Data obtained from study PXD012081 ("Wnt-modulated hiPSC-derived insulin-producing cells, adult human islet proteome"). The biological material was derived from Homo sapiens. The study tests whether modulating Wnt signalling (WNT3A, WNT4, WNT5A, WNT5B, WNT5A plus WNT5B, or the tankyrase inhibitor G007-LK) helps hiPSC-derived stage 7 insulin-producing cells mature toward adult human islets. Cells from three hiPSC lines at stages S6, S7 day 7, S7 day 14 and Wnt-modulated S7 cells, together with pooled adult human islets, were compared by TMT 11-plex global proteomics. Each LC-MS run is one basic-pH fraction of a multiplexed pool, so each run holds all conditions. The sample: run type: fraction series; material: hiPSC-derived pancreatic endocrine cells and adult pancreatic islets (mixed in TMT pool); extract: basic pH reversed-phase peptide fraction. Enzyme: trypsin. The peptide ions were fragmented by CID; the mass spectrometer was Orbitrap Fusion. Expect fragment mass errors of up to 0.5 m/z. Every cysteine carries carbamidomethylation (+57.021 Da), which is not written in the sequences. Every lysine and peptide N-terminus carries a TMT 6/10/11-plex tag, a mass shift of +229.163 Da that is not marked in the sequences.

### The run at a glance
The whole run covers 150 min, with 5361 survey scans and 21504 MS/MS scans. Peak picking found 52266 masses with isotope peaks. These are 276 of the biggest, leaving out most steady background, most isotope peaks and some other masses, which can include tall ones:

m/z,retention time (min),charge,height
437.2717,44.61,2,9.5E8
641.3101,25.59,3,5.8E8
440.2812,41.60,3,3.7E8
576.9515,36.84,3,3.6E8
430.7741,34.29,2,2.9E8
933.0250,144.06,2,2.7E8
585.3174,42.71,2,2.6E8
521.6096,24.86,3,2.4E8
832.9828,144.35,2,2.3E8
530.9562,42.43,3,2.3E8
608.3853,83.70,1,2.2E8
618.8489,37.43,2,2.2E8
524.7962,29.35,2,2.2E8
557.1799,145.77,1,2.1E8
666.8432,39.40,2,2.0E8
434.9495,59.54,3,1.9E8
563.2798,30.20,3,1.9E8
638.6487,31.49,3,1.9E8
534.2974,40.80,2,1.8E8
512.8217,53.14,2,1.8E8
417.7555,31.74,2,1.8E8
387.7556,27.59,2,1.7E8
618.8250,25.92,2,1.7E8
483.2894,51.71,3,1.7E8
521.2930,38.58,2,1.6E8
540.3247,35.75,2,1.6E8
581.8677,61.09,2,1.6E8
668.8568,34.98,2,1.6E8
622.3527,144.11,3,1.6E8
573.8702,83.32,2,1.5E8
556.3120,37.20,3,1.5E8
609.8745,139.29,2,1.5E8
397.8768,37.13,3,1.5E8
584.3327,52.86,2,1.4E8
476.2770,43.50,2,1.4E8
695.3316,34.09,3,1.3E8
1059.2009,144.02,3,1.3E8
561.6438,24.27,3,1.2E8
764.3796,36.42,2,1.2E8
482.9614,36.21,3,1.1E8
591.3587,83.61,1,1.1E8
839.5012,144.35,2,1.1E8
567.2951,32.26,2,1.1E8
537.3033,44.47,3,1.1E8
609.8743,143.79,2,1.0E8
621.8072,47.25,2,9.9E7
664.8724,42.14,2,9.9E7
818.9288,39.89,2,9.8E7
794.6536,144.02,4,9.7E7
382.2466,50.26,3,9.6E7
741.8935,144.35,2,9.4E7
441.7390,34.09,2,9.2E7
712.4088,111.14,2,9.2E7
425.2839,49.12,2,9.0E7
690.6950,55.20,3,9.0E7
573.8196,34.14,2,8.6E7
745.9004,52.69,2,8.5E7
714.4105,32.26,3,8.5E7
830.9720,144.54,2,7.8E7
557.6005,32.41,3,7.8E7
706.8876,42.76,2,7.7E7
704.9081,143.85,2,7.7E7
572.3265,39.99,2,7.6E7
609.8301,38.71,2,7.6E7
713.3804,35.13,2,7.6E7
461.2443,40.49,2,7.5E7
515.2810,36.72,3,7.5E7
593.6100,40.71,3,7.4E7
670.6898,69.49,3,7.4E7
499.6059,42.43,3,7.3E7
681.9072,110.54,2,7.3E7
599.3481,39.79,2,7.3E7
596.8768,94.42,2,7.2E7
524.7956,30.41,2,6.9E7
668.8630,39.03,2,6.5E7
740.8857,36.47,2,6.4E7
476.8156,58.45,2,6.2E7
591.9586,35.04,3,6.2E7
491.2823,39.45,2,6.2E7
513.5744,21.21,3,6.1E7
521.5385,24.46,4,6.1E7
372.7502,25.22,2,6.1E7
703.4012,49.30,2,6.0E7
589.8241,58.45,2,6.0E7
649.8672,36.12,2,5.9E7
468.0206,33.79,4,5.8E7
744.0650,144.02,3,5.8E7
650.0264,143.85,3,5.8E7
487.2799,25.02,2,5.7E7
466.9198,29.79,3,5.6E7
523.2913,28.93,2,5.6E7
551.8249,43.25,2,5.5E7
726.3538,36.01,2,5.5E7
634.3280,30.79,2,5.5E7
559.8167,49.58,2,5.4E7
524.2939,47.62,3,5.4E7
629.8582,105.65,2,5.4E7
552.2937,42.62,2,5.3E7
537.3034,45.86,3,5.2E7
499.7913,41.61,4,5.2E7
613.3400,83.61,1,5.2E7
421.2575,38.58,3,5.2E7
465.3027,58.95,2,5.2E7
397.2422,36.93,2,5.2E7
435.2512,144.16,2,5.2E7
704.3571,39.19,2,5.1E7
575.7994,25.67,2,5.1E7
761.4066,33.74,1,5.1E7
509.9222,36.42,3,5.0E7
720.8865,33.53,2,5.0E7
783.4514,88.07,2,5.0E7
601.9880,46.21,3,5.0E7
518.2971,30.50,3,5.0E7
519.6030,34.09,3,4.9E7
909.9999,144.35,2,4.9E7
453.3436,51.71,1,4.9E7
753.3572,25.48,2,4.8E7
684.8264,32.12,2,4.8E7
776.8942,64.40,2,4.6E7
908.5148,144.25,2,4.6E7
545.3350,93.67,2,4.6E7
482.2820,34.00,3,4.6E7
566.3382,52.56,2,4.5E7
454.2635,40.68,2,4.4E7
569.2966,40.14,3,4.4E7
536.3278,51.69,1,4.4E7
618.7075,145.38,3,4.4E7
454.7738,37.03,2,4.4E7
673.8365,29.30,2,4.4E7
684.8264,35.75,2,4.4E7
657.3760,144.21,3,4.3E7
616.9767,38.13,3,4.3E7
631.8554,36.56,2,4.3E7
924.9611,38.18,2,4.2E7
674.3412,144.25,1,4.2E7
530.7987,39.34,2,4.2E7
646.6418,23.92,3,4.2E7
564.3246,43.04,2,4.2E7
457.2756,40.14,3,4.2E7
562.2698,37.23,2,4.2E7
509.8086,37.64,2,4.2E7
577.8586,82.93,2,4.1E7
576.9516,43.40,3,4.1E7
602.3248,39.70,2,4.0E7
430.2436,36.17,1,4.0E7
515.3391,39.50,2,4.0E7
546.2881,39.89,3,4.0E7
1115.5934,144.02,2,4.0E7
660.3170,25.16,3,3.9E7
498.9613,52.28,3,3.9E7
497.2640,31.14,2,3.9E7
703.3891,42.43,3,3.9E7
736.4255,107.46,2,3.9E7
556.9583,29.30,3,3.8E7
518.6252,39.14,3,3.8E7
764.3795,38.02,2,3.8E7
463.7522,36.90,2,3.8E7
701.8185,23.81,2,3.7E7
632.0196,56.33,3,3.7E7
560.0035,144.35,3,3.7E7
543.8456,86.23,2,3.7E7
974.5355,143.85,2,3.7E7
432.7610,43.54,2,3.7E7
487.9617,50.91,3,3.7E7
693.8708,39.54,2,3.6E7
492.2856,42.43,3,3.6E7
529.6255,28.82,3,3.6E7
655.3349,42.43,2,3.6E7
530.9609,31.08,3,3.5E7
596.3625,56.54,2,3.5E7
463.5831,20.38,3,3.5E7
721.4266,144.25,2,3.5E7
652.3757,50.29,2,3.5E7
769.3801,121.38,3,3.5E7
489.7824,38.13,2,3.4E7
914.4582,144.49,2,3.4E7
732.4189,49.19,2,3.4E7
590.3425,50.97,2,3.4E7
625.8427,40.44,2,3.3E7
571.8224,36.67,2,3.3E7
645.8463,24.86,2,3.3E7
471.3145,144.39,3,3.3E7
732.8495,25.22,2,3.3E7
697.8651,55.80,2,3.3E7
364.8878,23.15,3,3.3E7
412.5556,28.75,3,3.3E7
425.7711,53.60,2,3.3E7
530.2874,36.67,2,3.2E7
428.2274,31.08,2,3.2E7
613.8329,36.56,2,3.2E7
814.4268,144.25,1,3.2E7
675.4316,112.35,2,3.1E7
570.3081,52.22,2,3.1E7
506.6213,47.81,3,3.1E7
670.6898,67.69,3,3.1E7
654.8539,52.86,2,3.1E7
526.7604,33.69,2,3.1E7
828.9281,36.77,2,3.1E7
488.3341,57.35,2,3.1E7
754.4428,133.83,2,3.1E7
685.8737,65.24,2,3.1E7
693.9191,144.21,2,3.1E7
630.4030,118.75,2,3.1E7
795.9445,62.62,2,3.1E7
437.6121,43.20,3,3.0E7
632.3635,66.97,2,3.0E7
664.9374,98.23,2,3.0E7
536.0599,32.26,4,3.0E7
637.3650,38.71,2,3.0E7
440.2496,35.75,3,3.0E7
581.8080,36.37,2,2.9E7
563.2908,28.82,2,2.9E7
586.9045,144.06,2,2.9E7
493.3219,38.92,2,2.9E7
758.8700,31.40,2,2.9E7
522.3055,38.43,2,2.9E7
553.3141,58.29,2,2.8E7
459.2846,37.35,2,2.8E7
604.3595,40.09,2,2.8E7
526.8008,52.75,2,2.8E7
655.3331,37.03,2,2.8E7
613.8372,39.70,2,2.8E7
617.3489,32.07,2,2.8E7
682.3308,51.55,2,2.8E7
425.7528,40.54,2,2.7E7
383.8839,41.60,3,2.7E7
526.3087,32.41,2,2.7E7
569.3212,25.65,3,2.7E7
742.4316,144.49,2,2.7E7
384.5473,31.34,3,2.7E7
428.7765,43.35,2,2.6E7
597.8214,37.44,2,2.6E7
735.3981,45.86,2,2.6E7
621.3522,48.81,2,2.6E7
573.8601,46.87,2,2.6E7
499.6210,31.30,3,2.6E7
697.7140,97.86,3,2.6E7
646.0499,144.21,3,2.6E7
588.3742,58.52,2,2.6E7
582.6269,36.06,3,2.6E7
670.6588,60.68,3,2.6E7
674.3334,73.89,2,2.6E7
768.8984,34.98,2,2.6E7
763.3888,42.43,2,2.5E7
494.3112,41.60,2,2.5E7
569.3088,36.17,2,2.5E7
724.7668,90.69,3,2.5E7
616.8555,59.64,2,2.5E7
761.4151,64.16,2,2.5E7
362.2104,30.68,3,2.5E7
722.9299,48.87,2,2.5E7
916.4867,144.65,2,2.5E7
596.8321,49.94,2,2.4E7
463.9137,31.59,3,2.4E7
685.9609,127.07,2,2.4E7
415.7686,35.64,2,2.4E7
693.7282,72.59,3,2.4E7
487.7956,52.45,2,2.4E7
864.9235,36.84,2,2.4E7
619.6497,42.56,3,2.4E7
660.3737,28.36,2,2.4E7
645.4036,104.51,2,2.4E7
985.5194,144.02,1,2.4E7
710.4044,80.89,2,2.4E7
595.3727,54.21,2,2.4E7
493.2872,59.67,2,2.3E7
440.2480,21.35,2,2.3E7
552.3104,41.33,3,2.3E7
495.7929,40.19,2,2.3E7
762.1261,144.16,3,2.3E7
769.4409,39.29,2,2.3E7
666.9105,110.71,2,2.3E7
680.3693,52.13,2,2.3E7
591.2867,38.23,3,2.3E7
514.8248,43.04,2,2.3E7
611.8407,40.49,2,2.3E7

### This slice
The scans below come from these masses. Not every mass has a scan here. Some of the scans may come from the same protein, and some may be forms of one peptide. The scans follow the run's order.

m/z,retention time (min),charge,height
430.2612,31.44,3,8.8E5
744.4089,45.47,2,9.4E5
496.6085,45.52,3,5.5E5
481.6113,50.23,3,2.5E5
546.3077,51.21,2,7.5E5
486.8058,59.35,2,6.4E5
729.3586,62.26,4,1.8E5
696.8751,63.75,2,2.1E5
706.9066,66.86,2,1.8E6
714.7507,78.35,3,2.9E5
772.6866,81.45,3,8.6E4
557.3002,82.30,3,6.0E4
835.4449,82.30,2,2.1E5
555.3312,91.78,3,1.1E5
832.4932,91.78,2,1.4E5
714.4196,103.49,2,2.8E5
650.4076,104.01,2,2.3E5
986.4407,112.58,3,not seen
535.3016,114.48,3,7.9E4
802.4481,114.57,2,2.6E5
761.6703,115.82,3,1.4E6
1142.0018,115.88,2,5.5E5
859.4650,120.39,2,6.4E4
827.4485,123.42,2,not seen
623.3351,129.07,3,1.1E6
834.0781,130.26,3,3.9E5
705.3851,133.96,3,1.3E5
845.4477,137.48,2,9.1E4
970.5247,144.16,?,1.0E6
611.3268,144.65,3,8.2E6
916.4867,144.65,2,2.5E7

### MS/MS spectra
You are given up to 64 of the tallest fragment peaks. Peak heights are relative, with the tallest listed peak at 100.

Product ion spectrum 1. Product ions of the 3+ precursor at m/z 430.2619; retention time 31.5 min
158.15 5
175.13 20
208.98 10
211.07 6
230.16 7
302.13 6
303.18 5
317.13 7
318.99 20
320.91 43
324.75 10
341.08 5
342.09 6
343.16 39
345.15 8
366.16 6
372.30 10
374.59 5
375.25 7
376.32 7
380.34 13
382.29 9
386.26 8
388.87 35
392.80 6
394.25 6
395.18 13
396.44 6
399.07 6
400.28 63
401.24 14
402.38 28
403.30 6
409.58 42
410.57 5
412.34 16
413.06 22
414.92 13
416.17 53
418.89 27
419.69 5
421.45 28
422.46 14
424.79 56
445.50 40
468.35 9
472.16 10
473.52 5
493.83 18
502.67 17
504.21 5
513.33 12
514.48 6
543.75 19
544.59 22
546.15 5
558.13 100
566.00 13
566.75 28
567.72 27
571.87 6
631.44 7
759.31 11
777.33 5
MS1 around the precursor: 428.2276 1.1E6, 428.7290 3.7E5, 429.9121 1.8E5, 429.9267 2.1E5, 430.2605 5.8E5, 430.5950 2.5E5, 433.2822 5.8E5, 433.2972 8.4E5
Fragment annotation:
y(1) +R: 175.13
y(3) +PQ: 400.28
y(4) +I: 513.33
y(5)^2 +Q: 320.91
b(1) +R: 386.26
b(3)^2 +VY: 324.75
b(4)^2 +Q: 388.87
b(5)^2 +I: 445.50
b(6)^2 +P: 493.83
b(7)^2 +Q: 558.13
y(1)-NH3: 158.15
y(3)-H2O: 382.29
b(2)-NH3: 468.35
b(3)-NH3: 631.44
y(3) iso1: 401.24
Peptide: RVYQIPQR [0.99]
Protein: Kinesin-like protein KIF1C (KIF1C, O43896)

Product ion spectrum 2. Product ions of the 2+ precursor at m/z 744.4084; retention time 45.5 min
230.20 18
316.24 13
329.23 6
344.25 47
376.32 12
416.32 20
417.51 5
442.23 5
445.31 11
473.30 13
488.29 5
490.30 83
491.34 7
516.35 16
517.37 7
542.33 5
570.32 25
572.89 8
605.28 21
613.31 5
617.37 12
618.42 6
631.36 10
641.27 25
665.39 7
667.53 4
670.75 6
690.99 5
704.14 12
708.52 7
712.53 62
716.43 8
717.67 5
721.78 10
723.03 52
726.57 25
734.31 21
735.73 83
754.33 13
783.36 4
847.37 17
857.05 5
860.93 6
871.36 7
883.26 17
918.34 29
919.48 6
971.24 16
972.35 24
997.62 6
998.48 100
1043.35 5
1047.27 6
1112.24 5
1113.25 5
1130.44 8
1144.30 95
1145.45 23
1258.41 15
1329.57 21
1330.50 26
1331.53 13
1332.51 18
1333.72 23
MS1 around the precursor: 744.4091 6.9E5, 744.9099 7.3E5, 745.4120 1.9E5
Fragment annotation:
y(1) +K: 376.32
y(2) +N: 490.30
y(3) +D: 605.28
y(4) +E: 734.31
y(5) +I: 847.37
y(6) +A: 918.34
y(8) +PE: 1144.30
y(8)^2: 572.89
b(1) +N: 344.25
b(3) +PE: 570.32
b(4) +A: 641.27
b(5) +I: 754.33
b(6) +E: 883.26
b(7) +D: 998.48
y(2)-NH3: 473.30
y(4)-H2O: 716.43
a(1): 316.24
a(3): 542.33
a(4): 613.31
prec-H2O^2: 735.73
y(2) iso1: 491.34
y(6) iso1: 919.48
y(8) iso1: 1145.45
Peptide: NPEAIEDNK [0.99]
Protein: Cadherin-6 (CDH6, P55285)

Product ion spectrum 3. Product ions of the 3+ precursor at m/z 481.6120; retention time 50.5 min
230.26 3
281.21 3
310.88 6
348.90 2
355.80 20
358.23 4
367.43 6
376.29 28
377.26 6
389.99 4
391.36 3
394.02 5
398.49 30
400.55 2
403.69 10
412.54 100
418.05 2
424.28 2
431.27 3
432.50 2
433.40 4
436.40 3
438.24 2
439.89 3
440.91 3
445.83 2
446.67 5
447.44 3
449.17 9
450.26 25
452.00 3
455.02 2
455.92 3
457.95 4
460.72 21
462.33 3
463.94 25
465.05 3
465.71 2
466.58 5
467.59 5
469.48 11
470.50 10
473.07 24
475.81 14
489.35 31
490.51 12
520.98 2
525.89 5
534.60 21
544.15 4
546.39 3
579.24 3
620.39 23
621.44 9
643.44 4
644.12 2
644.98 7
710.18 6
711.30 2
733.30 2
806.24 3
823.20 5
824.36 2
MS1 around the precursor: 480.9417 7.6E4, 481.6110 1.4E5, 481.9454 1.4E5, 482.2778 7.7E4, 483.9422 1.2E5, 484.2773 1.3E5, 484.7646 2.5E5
Fragment annotation:
y(1) +K: 376.29
y(2) +L: 489.35
y(3) +M: 620.39
y(5)^2 +NI: 424.28
b(4)^2: 355.80
b(5)^2 +I: 412.54
b(7)^2 +ML: 534.60
b(3)-NH3: 579.24
b(5)-NH3^2 or b(5)-H2O^2: 403.69
prec-H2O^3: 475.81
y(1) iso1: 377.26
y(2) iso1: 490.51
y(3) iso1: 621.44
Peptide: HNDNIMLK [0.99]
Protein: Phosphatidylinositol 4-phosphate 3-kinase C2 domain-containing subunit beta (PIK3C2B, O00750)

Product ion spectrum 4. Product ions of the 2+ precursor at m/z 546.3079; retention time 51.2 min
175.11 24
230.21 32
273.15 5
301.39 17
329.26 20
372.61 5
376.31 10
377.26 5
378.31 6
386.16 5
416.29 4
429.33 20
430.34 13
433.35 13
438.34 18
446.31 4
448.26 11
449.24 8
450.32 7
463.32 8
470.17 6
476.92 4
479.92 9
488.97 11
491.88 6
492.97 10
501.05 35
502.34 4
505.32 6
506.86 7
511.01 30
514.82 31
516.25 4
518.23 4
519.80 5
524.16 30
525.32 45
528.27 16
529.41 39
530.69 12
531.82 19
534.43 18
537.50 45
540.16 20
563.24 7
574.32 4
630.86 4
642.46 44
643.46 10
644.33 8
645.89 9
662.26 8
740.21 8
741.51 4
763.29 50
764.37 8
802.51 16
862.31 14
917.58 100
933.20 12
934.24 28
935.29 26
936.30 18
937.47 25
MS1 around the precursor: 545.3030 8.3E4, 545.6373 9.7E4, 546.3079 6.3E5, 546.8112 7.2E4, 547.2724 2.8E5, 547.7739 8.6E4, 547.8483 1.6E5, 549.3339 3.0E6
Fragment annotation:
y(1) +R: 175.11
y(4) +LCD: 563.24
y(5) +V: 662.26
y(6) +T: 763.29
b(1) +V: 329.26
b(2) +T: 430.34
b(3) +V: 529.41
b(4) +L: 642.46
b(5) +C: 802.51
b(6) +D: 917.58
a(1): 301.39
prec-H2O^2: 537.50
b(4) iso1: 643.46
y(6) iso1: 764.37
Peptide: VTVLCDR [0.99]
Protein: Phosphatidylinositol 4-phosphate 3-kinase C2 domain-containing subunit beta (PIK3C2B, O00750)

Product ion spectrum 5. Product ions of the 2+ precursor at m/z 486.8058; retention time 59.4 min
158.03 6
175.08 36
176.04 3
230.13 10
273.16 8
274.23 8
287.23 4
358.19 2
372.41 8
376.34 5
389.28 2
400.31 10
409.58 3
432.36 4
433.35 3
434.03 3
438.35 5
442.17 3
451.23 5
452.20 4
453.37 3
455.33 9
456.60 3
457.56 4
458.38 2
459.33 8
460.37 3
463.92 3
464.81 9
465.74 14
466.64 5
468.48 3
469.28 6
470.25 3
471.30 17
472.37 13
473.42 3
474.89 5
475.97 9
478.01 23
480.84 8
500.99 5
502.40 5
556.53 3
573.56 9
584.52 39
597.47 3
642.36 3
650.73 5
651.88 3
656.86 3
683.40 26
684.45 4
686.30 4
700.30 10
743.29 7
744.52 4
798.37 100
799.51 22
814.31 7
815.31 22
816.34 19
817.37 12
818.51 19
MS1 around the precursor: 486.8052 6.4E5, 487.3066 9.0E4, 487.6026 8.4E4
Fragment annotation:
y(1) +R: 175.08
y(3) +VD: 389.28
y(4) +L: 502.40
y(5) +A: 573.56
b(2) +GL: 400.31
b(3) +A: 471.30
b(4) +L: 584.52
b(5) +V: 683.40
b(6) +D: 798.37
y(2)-NH3: 273.16
prec-H2O^2: 478.01
b(5) iso1: 684.45
b(6) iso1: 799.51
Peptide: GLALVDR [0.99]
Protein: Sister chromatid cohesion protein DCC1 (DSCC1, Q9BVC3)

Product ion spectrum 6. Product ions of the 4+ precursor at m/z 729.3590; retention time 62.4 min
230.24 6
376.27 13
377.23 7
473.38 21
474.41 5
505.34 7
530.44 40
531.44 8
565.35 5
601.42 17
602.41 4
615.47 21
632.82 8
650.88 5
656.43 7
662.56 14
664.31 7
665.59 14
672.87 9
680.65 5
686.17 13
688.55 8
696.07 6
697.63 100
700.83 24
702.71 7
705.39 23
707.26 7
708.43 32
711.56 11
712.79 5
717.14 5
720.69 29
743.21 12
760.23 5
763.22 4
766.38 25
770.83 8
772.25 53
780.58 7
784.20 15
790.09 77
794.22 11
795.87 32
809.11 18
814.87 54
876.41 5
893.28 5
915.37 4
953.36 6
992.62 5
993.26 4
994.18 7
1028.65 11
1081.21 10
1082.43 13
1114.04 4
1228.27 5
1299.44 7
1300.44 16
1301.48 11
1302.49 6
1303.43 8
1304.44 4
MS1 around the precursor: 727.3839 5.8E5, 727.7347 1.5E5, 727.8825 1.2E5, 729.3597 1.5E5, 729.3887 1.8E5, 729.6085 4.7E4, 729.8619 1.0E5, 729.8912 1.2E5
Fragment annotation: no assignments
Peptide: no peptide assigned

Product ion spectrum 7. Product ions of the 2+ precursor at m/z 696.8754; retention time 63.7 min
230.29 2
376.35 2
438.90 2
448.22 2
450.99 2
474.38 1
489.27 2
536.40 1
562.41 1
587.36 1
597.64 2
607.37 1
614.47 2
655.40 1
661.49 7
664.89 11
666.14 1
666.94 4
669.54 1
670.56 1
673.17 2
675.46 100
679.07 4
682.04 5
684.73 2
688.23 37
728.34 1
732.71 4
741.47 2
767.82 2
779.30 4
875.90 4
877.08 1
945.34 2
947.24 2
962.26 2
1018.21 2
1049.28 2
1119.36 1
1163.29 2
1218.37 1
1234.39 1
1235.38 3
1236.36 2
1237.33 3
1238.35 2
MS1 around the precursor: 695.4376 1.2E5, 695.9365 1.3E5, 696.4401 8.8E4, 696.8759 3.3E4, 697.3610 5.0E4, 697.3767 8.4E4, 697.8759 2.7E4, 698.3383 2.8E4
Fragment annotation:
y(6): 614.47
y(10): 1049.28
b(4): 664.89
b(5) +N: 779.30
y(9)-NH3: 945.34
prec-H2O^2: 688.23
Peptide: NSSFNPAALSR [0.99]
Protein: Trans-acting T-cell-specific transcription factor GATA-3 (GATA3, P23771)

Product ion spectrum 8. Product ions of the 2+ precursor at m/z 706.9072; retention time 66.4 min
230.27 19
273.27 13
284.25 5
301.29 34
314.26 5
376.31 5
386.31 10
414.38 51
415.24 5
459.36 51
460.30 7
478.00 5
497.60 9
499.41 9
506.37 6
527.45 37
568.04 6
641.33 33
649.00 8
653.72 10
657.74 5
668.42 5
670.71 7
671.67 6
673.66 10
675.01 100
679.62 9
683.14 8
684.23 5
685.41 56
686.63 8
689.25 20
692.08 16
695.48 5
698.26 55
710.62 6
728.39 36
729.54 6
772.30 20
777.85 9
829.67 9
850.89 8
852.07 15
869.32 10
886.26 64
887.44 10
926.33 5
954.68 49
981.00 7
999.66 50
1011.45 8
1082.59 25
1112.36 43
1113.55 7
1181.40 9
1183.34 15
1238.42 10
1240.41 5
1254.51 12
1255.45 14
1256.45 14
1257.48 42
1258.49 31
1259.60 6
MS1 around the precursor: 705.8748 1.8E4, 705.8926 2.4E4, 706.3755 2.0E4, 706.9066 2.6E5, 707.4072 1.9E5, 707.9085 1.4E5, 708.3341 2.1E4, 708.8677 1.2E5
Fragment annotation:
y(5): 459.36
y(7) +PE: 685.41
y(8) +S: 772.30
y(9) +N: 886.26
y(10) +I: 999.66
y(11) +L: 1112.36
b(1) +A: 301.29
b(2) +L: 414.38
b(3) +I: 527.45
b(4) +N: 641.33
b(5) +S: 728.39
b(7) +PE: 954.68
b(8) +G: 1011.45
b(9) +A: 1082.59
y(3)-NH3: 314.26
y(7)-NH3: 668.42
b(5)-H2O: 710.62
a(1): 273.27
a(2): 386.31
a(3): 499.41
prec-H2O^2: 698.26
b(2) iso1: 415.24
y(5) iso1: 460.30
b(5) iso1: 729.54
y(9) iso1: 887.44
y(11) iso1: 1113.55
Peptide: ALINSPEGAVGR [0.99]
Protein: Deoxyribonuclease-2-alpha (DNASE2, O00115)

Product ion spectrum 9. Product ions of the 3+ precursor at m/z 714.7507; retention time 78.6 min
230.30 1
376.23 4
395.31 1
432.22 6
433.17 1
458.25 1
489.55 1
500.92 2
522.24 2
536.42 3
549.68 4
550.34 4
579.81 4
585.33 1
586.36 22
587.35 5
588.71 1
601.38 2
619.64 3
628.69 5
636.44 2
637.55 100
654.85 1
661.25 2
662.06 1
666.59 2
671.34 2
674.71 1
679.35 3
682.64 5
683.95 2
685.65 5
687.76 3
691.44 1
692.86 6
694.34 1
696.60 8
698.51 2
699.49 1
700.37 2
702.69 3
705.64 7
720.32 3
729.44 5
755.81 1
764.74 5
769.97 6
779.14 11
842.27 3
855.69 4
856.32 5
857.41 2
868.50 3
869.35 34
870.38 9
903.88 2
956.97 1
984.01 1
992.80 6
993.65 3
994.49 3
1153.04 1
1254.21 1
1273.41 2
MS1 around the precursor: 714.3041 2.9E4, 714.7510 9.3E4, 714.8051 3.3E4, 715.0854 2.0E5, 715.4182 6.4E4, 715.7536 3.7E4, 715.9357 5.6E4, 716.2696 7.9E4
Fragment annotation:
y(1) +K: 376.23
y(3) +PL: 586.36
y(6) +PSV: 869.35
b(2) +SD: 432.22
b(5)^2 +KPN: 500.92
b(7)^2 +AS: 579.81
b(8)^2 +D: 637.55
b(10)^2 +PS: 729.44
b(11)^2 +V: 779.14
b(4)-H2O: 868.50
b(10)-H2O^2: 720.32
b(11)-H2O^2: 769.97
b(2) iso1: 433.17
y(3) iso1: 587.35
y(6) iso1: 870.38
Peptide: SDKPNASDPSVPLK [0.99]
Protein: Mitochondrial genome maintenance exonuclease 1 (MGME1, Q9BQP7)

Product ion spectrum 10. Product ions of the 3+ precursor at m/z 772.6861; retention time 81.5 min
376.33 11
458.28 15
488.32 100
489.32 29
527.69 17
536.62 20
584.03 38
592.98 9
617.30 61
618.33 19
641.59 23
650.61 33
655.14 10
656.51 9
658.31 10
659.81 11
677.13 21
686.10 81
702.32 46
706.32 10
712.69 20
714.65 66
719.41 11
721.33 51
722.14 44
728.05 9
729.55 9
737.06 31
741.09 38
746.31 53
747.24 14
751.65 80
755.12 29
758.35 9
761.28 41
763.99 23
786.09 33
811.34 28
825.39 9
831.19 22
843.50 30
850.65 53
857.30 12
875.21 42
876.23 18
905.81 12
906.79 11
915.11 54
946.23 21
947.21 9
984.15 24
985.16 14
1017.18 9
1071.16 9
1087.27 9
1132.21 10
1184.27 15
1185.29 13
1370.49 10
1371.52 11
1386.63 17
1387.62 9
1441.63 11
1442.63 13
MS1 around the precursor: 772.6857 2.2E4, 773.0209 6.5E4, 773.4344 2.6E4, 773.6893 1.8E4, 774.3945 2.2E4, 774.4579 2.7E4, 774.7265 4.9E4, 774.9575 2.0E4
Fragment annotation:
y(4): 488.32
y(5) +E: 617.30
y(6) +E: 746.31
y(7) +E: 875.21
y(8) +A: 946.23
b(3) +YFD: 655.14
b(9)^2: 650.61
b(10) +A: 1370.49
b(10)^2: 686.10
b(11) +A: 1441.63
b(11)^2: 721.33
b(12)^2 +E: 786.09
b(13)^2 +E: 850.65
b(14)^2 +E: 915.11
y(7)-H2O: 857.30
y(4) iso1: 489.32
y(5) iso1: 618.33
y(6) iso1: 747.24
y(7) iso1: 876.23
y(8) iso1: 947.21
b(10) iso1: 1371.52
Peptide: YFDNSQSLDAAEEEPSER [0.99]
Protein: Isoform 2 of Tetratricopeptide repeat protein 17 (TTC17, Q96AE7-2)

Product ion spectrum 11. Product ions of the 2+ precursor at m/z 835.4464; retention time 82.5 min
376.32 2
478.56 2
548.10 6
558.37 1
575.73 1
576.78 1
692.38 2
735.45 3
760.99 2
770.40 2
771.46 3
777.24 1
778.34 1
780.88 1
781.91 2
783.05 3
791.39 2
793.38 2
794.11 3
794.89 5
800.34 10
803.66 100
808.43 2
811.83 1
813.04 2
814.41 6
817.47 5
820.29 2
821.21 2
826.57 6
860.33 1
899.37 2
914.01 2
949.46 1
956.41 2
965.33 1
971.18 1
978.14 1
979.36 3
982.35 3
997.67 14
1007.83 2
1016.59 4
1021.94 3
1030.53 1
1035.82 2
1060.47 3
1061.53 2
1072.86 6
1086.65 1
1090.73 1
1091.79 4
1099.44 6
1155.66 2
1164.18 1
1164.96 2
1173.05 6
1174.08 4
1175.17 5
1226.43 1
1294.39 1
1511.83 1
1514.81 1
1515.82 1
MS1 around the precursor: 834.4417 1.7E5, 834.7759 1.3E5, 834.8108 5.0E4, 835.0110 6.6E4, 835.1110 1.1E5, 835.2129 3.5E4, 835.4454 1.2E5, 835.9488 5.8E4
Fragment annotation:
y(4): 692.38
prec-H2O^2: 826.57
Peptide: TLNCM(ox)IGQMK [0.90]
Protein: Exocyst complex component 5 (EXOC5, O00471)

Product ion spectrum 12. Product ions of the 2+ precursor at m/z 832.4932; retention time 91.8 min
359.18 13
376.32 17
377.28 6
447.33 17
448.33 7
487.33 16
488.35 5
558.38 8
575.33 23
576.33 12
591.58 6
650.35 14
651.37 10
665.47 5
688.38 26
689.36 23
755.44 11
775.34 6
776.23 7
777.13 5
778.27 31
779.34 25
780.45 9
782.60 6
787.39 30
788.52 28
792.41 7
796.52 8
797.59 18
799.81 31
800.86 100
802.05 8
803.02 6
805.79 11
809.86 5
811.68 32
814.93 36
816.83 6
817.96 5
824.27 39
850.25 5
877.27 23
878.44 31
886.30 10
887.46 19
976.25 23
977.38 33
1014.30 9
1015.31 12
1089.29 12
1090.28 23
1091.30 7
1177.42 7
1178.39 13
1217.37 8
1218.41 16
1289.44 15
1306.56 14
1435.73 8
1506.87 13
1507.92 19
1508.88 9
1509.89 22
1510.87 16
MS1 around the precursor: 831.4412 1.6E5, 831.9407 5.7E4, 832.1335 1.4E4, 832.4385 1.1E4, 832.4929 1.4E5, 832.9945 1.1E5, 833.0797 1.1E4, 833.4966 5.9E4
Fragment annotation:
y(1) +K: 376.32
y(2) +A: 447.33
y(3) +Q: 575.33
y(4) +I: 688.38
y(5) +V: 787.39
y(6) +V: 886.30
b(1) +E: 359.18
b(2) +Q: 487.33
b(3) +Y: 650.35
b(4) +Q: 778.27
b(5) +V: 877.27
b(6) +V: 976.25
b(8) +IQ: 1217.37
y(3)-NH3: 558.38
prec-NH3^2: 824.27
y(1) iso1: 377.28
b(2) iso1: 488.35
Peptide: EQYQVVIQAK [0.99]
Protein: Cadherin-6 (CDH6, P55285) (or a close relative)

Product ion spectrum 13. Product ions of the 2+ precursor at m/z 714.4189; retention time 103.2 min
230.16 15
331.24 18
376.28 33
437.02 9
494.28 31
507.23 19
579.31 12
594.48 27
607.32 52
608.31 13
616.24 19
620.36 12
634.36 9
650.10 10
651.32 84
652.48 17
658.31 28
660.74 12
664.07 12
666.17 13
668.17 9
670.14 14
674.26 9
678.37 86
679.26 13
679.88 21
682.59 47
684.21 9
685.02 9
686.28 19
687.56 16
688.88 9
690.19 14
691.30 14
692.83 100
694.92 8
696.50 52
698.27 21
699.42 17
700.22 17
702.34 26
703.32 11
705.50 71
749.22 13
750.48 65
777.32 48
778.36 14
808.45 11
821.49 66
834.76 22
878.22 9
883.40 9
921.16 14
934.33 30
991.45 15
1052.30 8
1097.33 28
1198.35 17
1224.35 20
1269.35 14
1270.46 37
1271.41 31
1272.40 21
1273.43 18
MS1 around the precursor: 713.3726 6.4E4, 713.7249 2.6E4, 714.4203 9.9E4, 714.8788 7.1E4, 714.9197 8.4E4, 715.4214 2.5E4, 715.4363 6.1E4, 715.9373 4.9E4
Fragment annotation:
y(1) +K: 376.28
y(2) +M: 507.23
y(3) +S: 594.48
y(4) +G: 651.32
y(5) +V: 750.48
y(6) +A: 821.49
b(1) +T: 331.24
b(2) +Y: 494.28
b(3) +L: 607.32
b(4) +A: 678.37
b(5) +V: 777.32
y(4)-NH3: 634.36
a(3): 579.31
prec-H2O^2: 705.50
b(3) iso1: 608.31
y(4) iso1: 652.48
b(4) iso1: 679.26
b(5) iso1: 778.36
Peptide: TYLAVGSMK [0.99]
Protein: Integrin alpha-4 (ITGA4, P13612)

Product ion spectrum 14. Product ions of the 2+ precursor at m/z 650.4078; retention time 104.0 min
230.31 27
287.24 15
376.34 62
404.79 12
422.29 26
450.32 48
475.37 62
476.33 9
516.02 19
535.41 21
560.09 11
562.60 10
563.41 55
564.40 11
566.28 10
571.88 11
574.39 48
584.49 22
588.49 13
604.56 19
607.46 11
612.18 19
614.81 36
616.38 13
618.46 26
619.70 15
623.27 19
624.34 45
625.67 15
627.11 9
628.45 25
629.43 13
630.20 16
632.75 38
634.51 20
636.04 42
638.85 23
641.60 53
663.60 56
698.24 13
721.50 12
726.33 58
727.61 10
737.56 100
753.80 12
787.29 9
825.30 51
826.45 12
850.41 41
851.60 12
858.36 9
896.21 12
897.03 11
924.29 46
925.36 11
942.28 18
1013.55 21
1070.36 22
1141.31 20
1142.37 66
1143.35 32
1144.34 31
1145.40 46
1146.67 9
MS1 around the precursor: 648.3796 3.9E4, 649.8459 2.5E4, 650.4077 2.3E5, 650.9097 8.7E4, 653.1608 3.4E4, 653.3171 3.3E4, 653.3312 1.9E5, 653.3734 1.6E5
Fragment annotation:
y(1) +K: 376.34
y(2) +V: 475.37
y(3) +V: 574.39
y(4) +Y: 737.56
y(5) +I: 850.41
y(6) +Y: 1013.55
b(1) +G: 287.24
b(2) +Y: 450.32
b(3) +I: 563.41
b(4) +Y: 726.33
b(5) +V: 825.30
a(2): 422.29
a(3): 535.41
prec-H2O^2: 641.60
y(2) iso1: 476.33
b(3) iso1: 564.40
b(5) iso1: 826.45
y(5) iso1: 851.60
Peptide: GYIYVVK [0.99]
Protein: Phosphatidylinositol 4-phosphate 3-kinase C2 domain-containing subunit beta (PIK3C2B, O00750)

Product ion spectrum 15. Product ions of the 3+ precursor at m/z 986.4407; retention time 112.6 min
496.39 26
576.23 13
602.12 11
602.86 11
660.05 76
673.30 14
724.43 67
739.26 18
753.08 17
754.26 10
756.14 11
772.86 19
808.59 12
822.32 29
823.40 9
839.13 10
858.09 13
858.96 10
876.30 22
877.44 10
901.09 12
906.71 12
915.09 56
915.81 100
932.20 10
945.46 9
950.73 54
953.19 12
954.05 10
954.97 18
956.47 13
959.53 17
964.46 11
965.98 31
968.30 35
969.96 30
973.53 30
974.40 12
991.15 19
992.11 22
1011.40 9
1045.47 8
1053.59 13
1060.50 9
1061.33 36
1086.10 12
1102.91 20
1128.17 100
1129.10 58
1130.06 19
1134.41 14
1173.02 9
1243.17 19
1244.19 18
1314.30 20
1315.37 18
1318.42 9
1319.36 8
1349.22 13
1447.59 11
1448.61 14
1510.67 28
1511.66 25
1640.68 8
Fragment annotation:
y(6): 753.08
y(9) +PYD: 1128.17
y(10) +D: 1243.17
y(11) +A: 1314.30
y(13)^2 +PV: 756.14
b(3) +FAQ: 576.23
b(4) +Y: 739.26
b(5) +H: 876.30
b(6) +D: 991.15
b(8)^2 +PD: 602.12
b(9) +D: 1318.42
b(9)^2: 660.05
b(10)^2 +E: 724.43
b(11)^2 +P: 772.86
b(12)^2 +V: 822.32
b(14)^2 +AD: 915.81
b(16)^2 +PY: 1045.47
b(17)^2 +D: 1102.91
b(13)^2 or b(5)-H2O: 858.09
y(6) iso1: 754.26
b(5) iso1: 877.44
y(9) iso1: 1129.10
y(10) iso1: 1244.19
y(11) iso1: 1315.37
b(9) iso1: 1319.36
Peptide: FAQYHDPDDEPVADPYDQSFESR [0.99]
Protein: Mitogen-activated protein kinase 14 (MAPK14, Q16539)

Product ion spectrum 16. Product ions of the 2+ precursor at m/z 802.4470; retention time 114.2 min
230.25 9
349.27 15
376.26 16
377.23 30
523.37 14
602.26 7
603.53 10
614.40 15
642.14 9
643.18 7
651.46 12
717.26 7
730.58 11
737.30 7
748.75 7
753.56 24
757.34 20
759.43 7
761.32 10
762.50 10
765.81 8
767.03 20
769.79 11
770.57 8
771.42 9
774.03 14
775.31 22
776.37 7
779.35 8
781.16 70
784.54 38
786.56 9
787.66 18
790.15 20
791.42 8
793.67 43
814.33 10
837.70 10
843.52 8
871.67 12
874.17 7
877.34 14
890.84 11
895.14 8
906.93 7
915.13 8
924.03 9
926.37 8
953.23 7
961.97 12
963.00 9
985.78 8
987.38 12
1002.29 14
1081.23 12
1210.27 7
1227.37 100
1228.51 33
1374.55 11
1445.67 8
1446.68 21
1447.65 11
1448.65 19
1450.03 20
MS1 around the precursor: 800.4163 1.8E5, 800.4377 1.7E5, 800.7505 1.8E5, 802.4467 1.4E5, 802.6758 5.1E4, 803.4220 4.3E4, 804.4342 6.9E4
Fragment annotation:
y(1) +K: 376.26
y(2) +F: 523.37
y(3) +Q: 651.46
y(4) +Y: 814.33
y(5) +T: 915.13
y(6) +S: 1002.29
y(8) +PQ: 1227.37
y(8)^2: 614.40
b(1) +F: 377.23
b(3) +PQ: 602.26
b(5) +ST: 790.15
b(6) +Y: 953.23
b(7) +Q: 1081.23
a(1): 349.27
prec-H2O^2: 793.67
Peptide: FPQSTYQFK [0.99]
Protein: Cadherin-6 (CDH6, P55285)

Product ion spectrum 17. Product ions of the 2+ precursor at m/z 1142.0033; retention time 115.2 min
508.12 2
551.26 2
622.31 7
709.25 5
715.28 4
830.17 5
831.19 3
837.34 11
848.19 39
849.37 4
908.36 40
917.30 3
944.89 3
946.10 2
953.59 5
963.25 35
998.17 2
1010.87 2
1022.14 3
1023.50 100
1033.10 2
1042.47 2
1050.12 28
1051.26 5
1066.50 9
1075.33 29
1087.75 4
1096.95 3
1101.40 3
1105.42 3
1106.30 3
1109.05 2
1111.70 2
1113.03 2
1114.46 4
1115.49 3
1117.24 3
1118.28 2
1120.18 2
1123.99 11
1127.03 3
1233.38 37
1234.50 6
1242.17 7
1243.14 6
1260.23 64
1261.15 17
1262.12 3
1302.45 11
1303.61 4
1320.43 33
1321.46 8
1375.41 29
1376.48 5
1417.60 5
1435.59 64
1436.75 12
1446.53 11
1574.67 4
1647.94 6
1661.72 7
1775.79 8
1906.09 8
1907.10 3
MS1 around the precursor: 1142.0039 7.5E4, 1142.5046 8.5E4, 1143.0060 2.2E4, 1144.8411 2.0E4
Fragment annotation:
y(4): 508.12
y(7) +PDQ: 848.19
y(8) +D: 963.25
y(9) +S: 1050.12
y(11) +PL: 1260.23
y(12) +D: 1375.41
y(13) +A: 1446.53
y(14) +Q: 1574.67
y(15) +S: 1661.72
b(3) +SFS: 551.26
b(4) +A: 622.31
b(5) +S: 709.25
b(6) +Q: 837.34
b(7) +A: 908.36
b(8) +D: 1023.50
b(10) +PL: 1233.38
b(11) +S: 1320.43
b(12) +D: 1435.59
b(15) +PDQ: 1775.79
y(7)-H2O: 830.17
y(9)-NH3: 1033.10
b(11)-H2O: 1302.45
b(12)-H2O: 1417.60
y(7) iso1: 849.37
y(9) iso1: 1051.26
b(10) iso1: 1234.50
y(11) iso1: 1261.15
b(11) iso1: 1321.46
y(12) iso1: 1376.48
b(12) iso1: 1436.75
Peptide: SFSASQADPLSDPDQMNED [0.99]
Protein: Pro-glucagon (GCG, P01275)

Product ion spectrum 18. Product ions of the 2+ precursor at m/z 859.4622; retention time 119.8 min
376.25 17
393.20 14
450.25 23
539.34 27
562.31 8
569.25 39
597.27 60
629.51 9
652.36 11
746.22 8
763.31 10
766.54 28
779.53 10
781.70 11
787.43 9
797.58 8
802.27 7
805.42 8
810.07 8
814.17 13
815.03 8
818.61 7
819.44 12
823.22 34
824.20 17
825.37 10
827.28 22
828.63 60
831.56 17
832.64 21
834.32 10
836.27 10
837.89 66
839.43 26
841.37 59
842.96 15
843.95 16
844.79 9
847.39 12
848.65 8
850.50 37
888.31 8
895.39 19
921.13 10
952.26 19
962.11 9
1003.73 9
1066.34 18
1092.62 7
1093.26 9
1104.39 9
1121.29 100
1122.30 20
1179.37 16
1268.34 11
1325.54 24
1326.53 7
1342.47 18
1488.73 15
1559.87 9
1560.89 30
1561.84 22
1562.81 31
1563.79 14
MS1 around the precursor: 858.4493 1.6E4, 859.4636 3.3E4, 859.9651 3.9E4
Fragment annotation:
y(1) +K: 376.25
y(2) +Y: 539.34
y(3) +I: 652.36
y(4) +N: 766.54
y(5) +E: 895.39
y(7) +PE: 1121.29
y(8) +F: 1268.34
y(9) +G: 1325.54
b(1) +Y: 393.20
b(2) +G: 450.25
b(3) +F: 597.27
b(5) +PE: 823.22
b(6) +E: 952.26
b(7) +N: 1066.34
b(8) +I: 1179.37
b(9) +Y: 1342.47
y(7)-NH3: 1104.39
b(5)-H2O: 805.42
a(3): 569.25
prec-H2O^2: 850.50
b(5) iso1: 824.20
y(7) iso1: 1122.30
y(9) iso1: 1326.53
Peptide: YGFPEENIYK [0.99]
Protein: Grainyhead-like protein 3 homolog (GRHL3, Q8TE85)

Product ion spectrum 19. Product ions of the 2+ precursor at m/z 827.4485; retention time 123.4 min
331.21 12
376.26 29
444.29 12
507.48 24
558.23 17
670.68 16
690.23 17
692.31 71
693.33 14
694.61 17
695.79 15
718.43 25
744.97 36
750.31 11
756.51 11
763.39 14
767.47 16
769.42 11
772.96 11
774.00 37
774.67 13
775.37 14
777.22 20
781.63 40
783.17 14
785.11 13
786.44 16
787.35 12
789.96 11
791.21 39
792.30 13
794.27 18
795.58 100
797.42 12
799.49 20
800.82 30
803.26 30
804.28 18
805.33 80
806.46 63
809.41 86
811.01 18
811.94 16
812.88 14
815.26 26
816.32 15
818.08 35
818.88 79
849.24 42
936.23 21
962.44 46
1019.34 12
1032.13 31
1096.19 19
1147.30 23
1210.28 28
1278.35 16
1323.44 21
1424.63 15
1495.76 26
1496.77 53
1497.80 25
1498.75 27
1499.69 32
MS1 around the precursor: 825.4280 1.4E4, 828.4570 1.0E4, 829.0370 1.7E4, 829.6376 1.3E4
Fragment annotation:
y(1) +K: 376.26
y(2) +M: 507.48
y(4) +GQ: 692.31
y(5) +I: 805.33
y(6) +M: 936.23
y(8) +NC: 1210.28
y(9) +L: 1323.44
b(1) +T: 331.21
b(2) +L: 444.29
b(3) +N: 558.23
b(4) +C: 718.43
b(5) +M: 849.24
b(6) +I: 962.44
b(7) +G: 1019.34
b(9) +QM: 1278.35
a(4): 690.23
prec-H2O^2: 818.08
y(4) iso1: 693.33
Peptide: TLNCMIGQMK [0.99]
Protein: Exocyst complex component 5 (EXOC5, O00471)

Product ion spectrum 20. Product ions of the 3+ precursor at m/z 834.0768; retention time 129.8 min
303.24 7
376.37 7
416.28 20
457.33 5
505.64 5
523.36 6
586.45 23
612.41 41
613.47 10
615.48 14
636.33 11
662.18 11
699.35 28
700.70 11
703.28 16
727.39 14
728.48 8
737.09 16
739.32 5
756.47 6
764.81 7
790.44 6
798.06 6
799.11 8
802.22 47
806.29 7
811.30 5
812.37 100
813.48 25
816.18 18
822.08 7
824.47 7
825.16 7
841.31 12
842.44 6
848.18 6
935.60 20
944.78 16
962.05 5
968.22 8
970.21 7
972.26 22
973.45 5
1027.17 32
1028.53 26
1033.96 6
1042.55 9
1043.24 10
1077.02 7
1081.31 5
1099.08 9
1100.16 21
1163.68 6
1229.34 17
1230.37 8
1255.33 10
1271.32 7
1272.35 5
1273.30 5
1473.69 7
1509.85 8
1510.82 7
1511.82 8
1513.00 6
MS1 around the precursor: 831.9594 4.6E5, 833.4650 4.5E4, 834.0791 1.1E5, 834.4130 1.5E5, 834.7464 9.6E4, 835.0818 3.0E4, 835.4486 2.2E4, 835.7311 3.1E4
Fragment annotation:
y(2) +QR: 303.24
y(3) +L: 416.28
y(5) +PV: 612.41
y(6) +D: 727.39
y(9) +GEN(deam): 1028.53
y(11)^2 +NE: 636.33
y(12)^2 +E: 700.70
y(13)^2 +Q: 764.81
b(2) +NI: 457.33
b(3) +E: 586.45
b(4) +L: 699.35
b(5) +I: 812.37
b(6) +C: 972.26
b(8)^2 +QE: 615.48
b(10)^2 +NE: 737.09
b(14)^2: 944.78
b(16)^2 +PV: 1043.24
b(18)^2 +LQ: 1163.68
y(7)-H2O: 824.47
b(16)-H2O^2: 1033.96
y(5) iso1: 613.47
y(6) iso1: 728.48
b(5) iso1: 813.48
b(6) iso1: 973.45
Peptide: NIELICQENEGEN(deam)DPVLQR [0.60]; NIELICQEN(deam)EGENDPVLQR [0.35]
These differ only in where the modification sits.
Protein: Microtubule-associated protein RP/EB family member 1 (MAPRE1, Q15691)

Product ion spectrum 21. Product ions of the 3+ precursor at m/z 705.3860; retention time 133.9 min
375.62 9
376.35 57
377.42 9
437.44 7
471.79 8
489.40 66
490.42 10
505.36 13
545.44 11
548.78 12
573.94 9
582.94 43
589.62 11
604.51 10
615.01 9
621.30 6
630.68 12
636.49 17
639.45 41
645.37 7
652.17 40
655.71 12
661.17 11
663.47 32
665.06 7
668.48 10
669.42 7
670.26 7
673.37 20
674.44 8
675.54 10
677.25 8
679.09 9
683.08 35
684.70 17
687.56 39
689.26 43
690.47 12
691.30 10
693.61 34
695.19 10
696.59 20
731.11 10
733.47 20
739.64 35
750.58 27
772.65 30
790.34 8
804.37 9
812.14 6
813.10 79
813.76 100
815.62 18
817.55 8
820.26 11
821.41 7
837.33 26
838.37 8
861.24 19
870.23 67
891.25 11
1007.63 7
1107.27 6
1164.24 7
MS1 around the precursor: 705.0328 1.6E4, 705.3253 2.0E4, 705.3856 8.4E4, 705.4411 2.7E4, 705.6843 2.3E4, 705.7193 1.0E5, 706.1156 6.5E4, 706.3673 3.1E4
Fragment annotation:
y(1) +K: 376.35
y(2) +L: 489.40
y(3) +F: 636.49
y(4) +N: 750.58
y(7) +GLS: 1007.63
b(5): 689.26
b(6) +T: 790.34
b(10)^2: 582.94
b(11)^2 +L: 639.45
b(12)^2 +S: 683.08
b(14)^2 +NF: 813.76
b(15)^2 +L: 870.23
y(4)-NH3: 733.47
b(9)-H2O^2: 545.44
b(10)-H2O^2: 573.94
b(13)-H2O^2: 731.11
y(1) iso1: 377.42
y(2) iso1: 490.42
Peptide: AASETTTSEGLSNFLK [0.99]
Protein: KAT8 regulatory NSL complex subunit 1 (KANSL1, Q7Z3B3)

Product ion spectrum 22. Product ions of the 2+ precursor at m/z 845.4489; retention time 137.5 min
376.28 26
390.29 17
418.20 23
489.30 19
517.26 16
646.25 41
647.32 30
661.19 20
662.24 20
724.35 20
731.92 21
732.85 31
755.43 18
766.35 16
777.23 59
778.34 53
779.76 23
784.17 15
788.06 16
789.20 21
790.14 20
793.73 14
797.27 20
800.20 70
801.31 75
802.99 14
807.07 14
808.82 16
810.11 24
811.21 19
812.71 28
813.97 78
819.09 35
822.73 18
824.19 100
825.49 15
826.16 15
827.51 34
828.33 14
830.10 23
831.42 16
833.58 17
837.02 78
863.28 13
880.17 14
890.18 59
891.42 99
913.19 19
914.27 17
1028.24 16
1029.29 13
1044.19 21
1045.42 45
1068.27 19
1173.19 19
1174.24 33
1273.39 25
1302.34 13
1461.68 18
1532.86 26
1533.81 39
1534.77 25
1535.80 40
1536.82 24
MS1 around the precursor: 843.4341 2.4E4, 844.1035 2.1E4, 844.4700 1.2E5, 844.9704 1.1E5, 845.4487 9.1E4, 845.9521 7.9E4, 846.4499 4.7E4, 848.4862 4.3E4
Fragment annotation:
y(7): 800.20
y(8) +I: 913.19
y(9) +M: 1044.19
b(2) +GM: 418.20
b(3) +V: 517.26
b(4) +E: 646.25
b(5) +M: 777.23
b(6) +I: 890.18
a(3): 489.30
Peptide: GMVEMIPNAETLR [0.90]
Protein: Phosphatidylinositol 4-phosphate 3-kinase C2 domain-containing subunit beta (PIK3C2B, O00750)

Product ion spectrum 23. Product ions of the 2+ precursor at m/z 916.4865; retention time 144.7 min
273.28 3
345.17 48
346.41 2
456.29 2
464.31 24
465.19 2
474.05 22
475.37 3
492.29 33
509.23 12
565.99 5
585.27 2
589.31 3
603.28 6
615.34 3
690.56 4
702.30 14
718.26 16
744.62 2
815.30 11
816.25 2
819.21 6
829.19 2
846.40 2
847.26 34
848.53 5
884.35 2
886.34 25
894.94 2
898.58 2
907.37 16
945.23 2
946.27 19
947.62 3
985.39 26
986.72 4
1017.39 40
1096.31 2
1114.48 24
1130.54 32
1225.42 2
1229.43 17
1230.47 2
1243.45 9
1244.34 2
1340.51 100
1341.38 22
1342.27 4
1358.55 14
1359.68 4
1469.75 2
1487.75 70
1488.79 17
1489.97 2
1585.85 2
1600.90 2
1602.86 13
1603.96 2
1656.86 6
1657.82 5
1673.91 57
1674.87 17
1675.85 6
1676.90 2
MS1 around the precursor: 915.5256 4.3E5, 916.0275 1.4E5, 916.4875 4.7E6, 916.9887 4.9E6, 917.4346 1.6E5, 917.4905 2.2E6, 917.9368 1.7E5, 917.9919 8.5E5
Fragment annotation:
y(5): 603.28
y(6) +V: 702.30
y(7) +I: 815.30
y(8) +A: 886.34
y(9) +V: 985.39
y(10) +E: 1114.48
y(11) +E: 1243.45
y(12) +P: 1340.51
y(13) +F: 1487.75
b(2) +DF: 492.29
b(3) +P: 589.31
b(4) +E: 718.26
b(5) +E: 847.26
b(6) +V: 946.27
b(7) +A: 1017.39
b(8) +I: 1130.54
b(9) +V: 1229.43
b(10) +E: 1358.55
b(12) +EL: 1600.90
y(4)-H2O: 456.29
y(5)-H2O: 585.27
y(11)-H2O: 1225.42
b(5)-H2O: 829.19
a(2): 464.31
a(5): 819.21
y(3) or b(1): 345.17
y(4) or b(2)-H2O: 474.05
prec-H2O^2: 907.37
y(7) iso1: 816.25
b(9) iso1: 1230.47
y(11) iso1: 1244.34
y(12) iso1: 1341.38
b(10) iso1: 1359.68
y(13) iso1: 1488.79
Peptide: DFPEEVAIVEELGR [0.99]
Protein: Pro-glucagon (GCG, P01275)

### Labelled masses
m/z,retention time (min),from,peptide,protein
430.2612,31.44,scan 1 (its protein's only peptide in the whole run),RVYQIPQR,KIF1C (rests on one peptide)
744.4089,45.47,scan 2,NPEAIEDNK,CDH6
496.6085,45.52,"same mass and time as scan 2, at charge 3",NPEAIEDNK,CDH6
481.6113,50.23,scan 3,HNDNIMLK,PIK3C2B
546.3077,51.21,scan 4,VTVLCDR,PIK3C2B
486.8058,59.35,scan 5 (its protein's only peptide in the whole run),GLALVDR,DSCC1 (rests on one peptide)
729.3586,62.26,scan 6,no label,-
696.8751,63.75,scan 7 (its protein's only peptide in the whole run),NSSFNPAALSR,GATA3 (rests on one peptide)
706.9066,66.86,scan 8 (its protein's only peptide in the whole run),ALINSPEGAVGR,DNASE2 (rests on one peptide)
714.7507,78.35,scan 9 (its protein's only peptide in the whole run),SDKPNASDPSVPLK,MGME1 (rests on one peptide)
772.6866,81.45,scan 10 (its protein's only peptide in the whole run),YFDNSQSLDAAEEEPSER,TTC17 (rests on one peptide)
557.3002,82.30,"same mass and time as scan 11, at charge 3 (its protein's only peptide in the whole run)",TLNCM(ox)IGQMK,EXOC5 (rests on one peptide)
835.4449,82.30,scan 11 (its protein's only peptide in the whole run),TLNCM(ox)IGQMK,EXOC5 (rests on one peptide)
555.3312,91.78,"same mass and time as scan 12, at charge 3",EQYQVVIQAK,CDH6 (or a close relative)
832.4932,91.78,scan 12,EQYQVVIQAK,CDH6 (or a close relative)
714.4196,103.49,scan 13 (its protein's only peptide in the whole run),TYLAVGSMK,ITGA4 (rests on one peptide)
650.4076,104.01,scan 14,GYIYVVK,PIK3C2B
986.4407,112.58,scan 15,FAQYHDPDDEPVADPYDQSFESR,MAPK14
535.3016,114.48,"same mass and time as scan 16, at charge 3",FPQSTYQFK,CDH6
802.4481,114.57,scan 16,FPQSTYQFK,CDH6
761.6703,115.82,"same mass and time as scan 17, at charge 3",SFSASQADPLSDPDQMNED,GCG
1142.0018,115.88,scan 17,SFSASQADPLSDPDQMNED,GCG
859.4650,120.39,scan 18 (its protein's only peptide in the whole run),YGFPEENIYK,GRHL3 (rests on one peptide)
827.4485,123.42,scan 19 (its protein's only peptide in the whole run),TLNCMIGQMK,EXOC5 (rests on one peptide)
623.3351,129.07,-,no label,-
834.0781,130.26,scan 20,NIELICQENEGEN(deam)DPVLQR (site uncertain),MAPRE1
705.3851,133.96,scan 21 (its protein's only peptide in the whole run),AASETTTSEGLSNFLK,KANSL1 (rests on one peptide)
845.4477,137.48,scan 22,GMVEMIPNAETLR,PIK3C2B
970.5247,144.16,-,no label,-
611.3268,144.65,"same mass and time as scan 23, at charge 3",DFPEEVAIVEELGR,GCG
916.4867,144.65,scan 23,DFPEEVAIVEELGR,GCG

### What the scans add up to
- Scans 2, 12 and 16: 3 peptides of Cadherin-6 (CDH6, P55285). These scans cover residues 230-239, 268-276 and 679-687 of its 790 residues. 1 of the peptides could also come from a close relative.
- Scans 3, 4, 14 and 22: 4 peptides of Phosphatidylinositol 4-phosphate 3-kinase C2 domain-containing subunit beta (PIK3C2B, O00750). These scans cover residues 380-386, 1127-1139, 1197-1204 and 1384-1390 of its 1634 residues.
- Scans 17 and 23: 2 peptides of Pro-glucagon (GCG, P01275). These scans cover residues 32-50 and 131-144 of its 180 residues.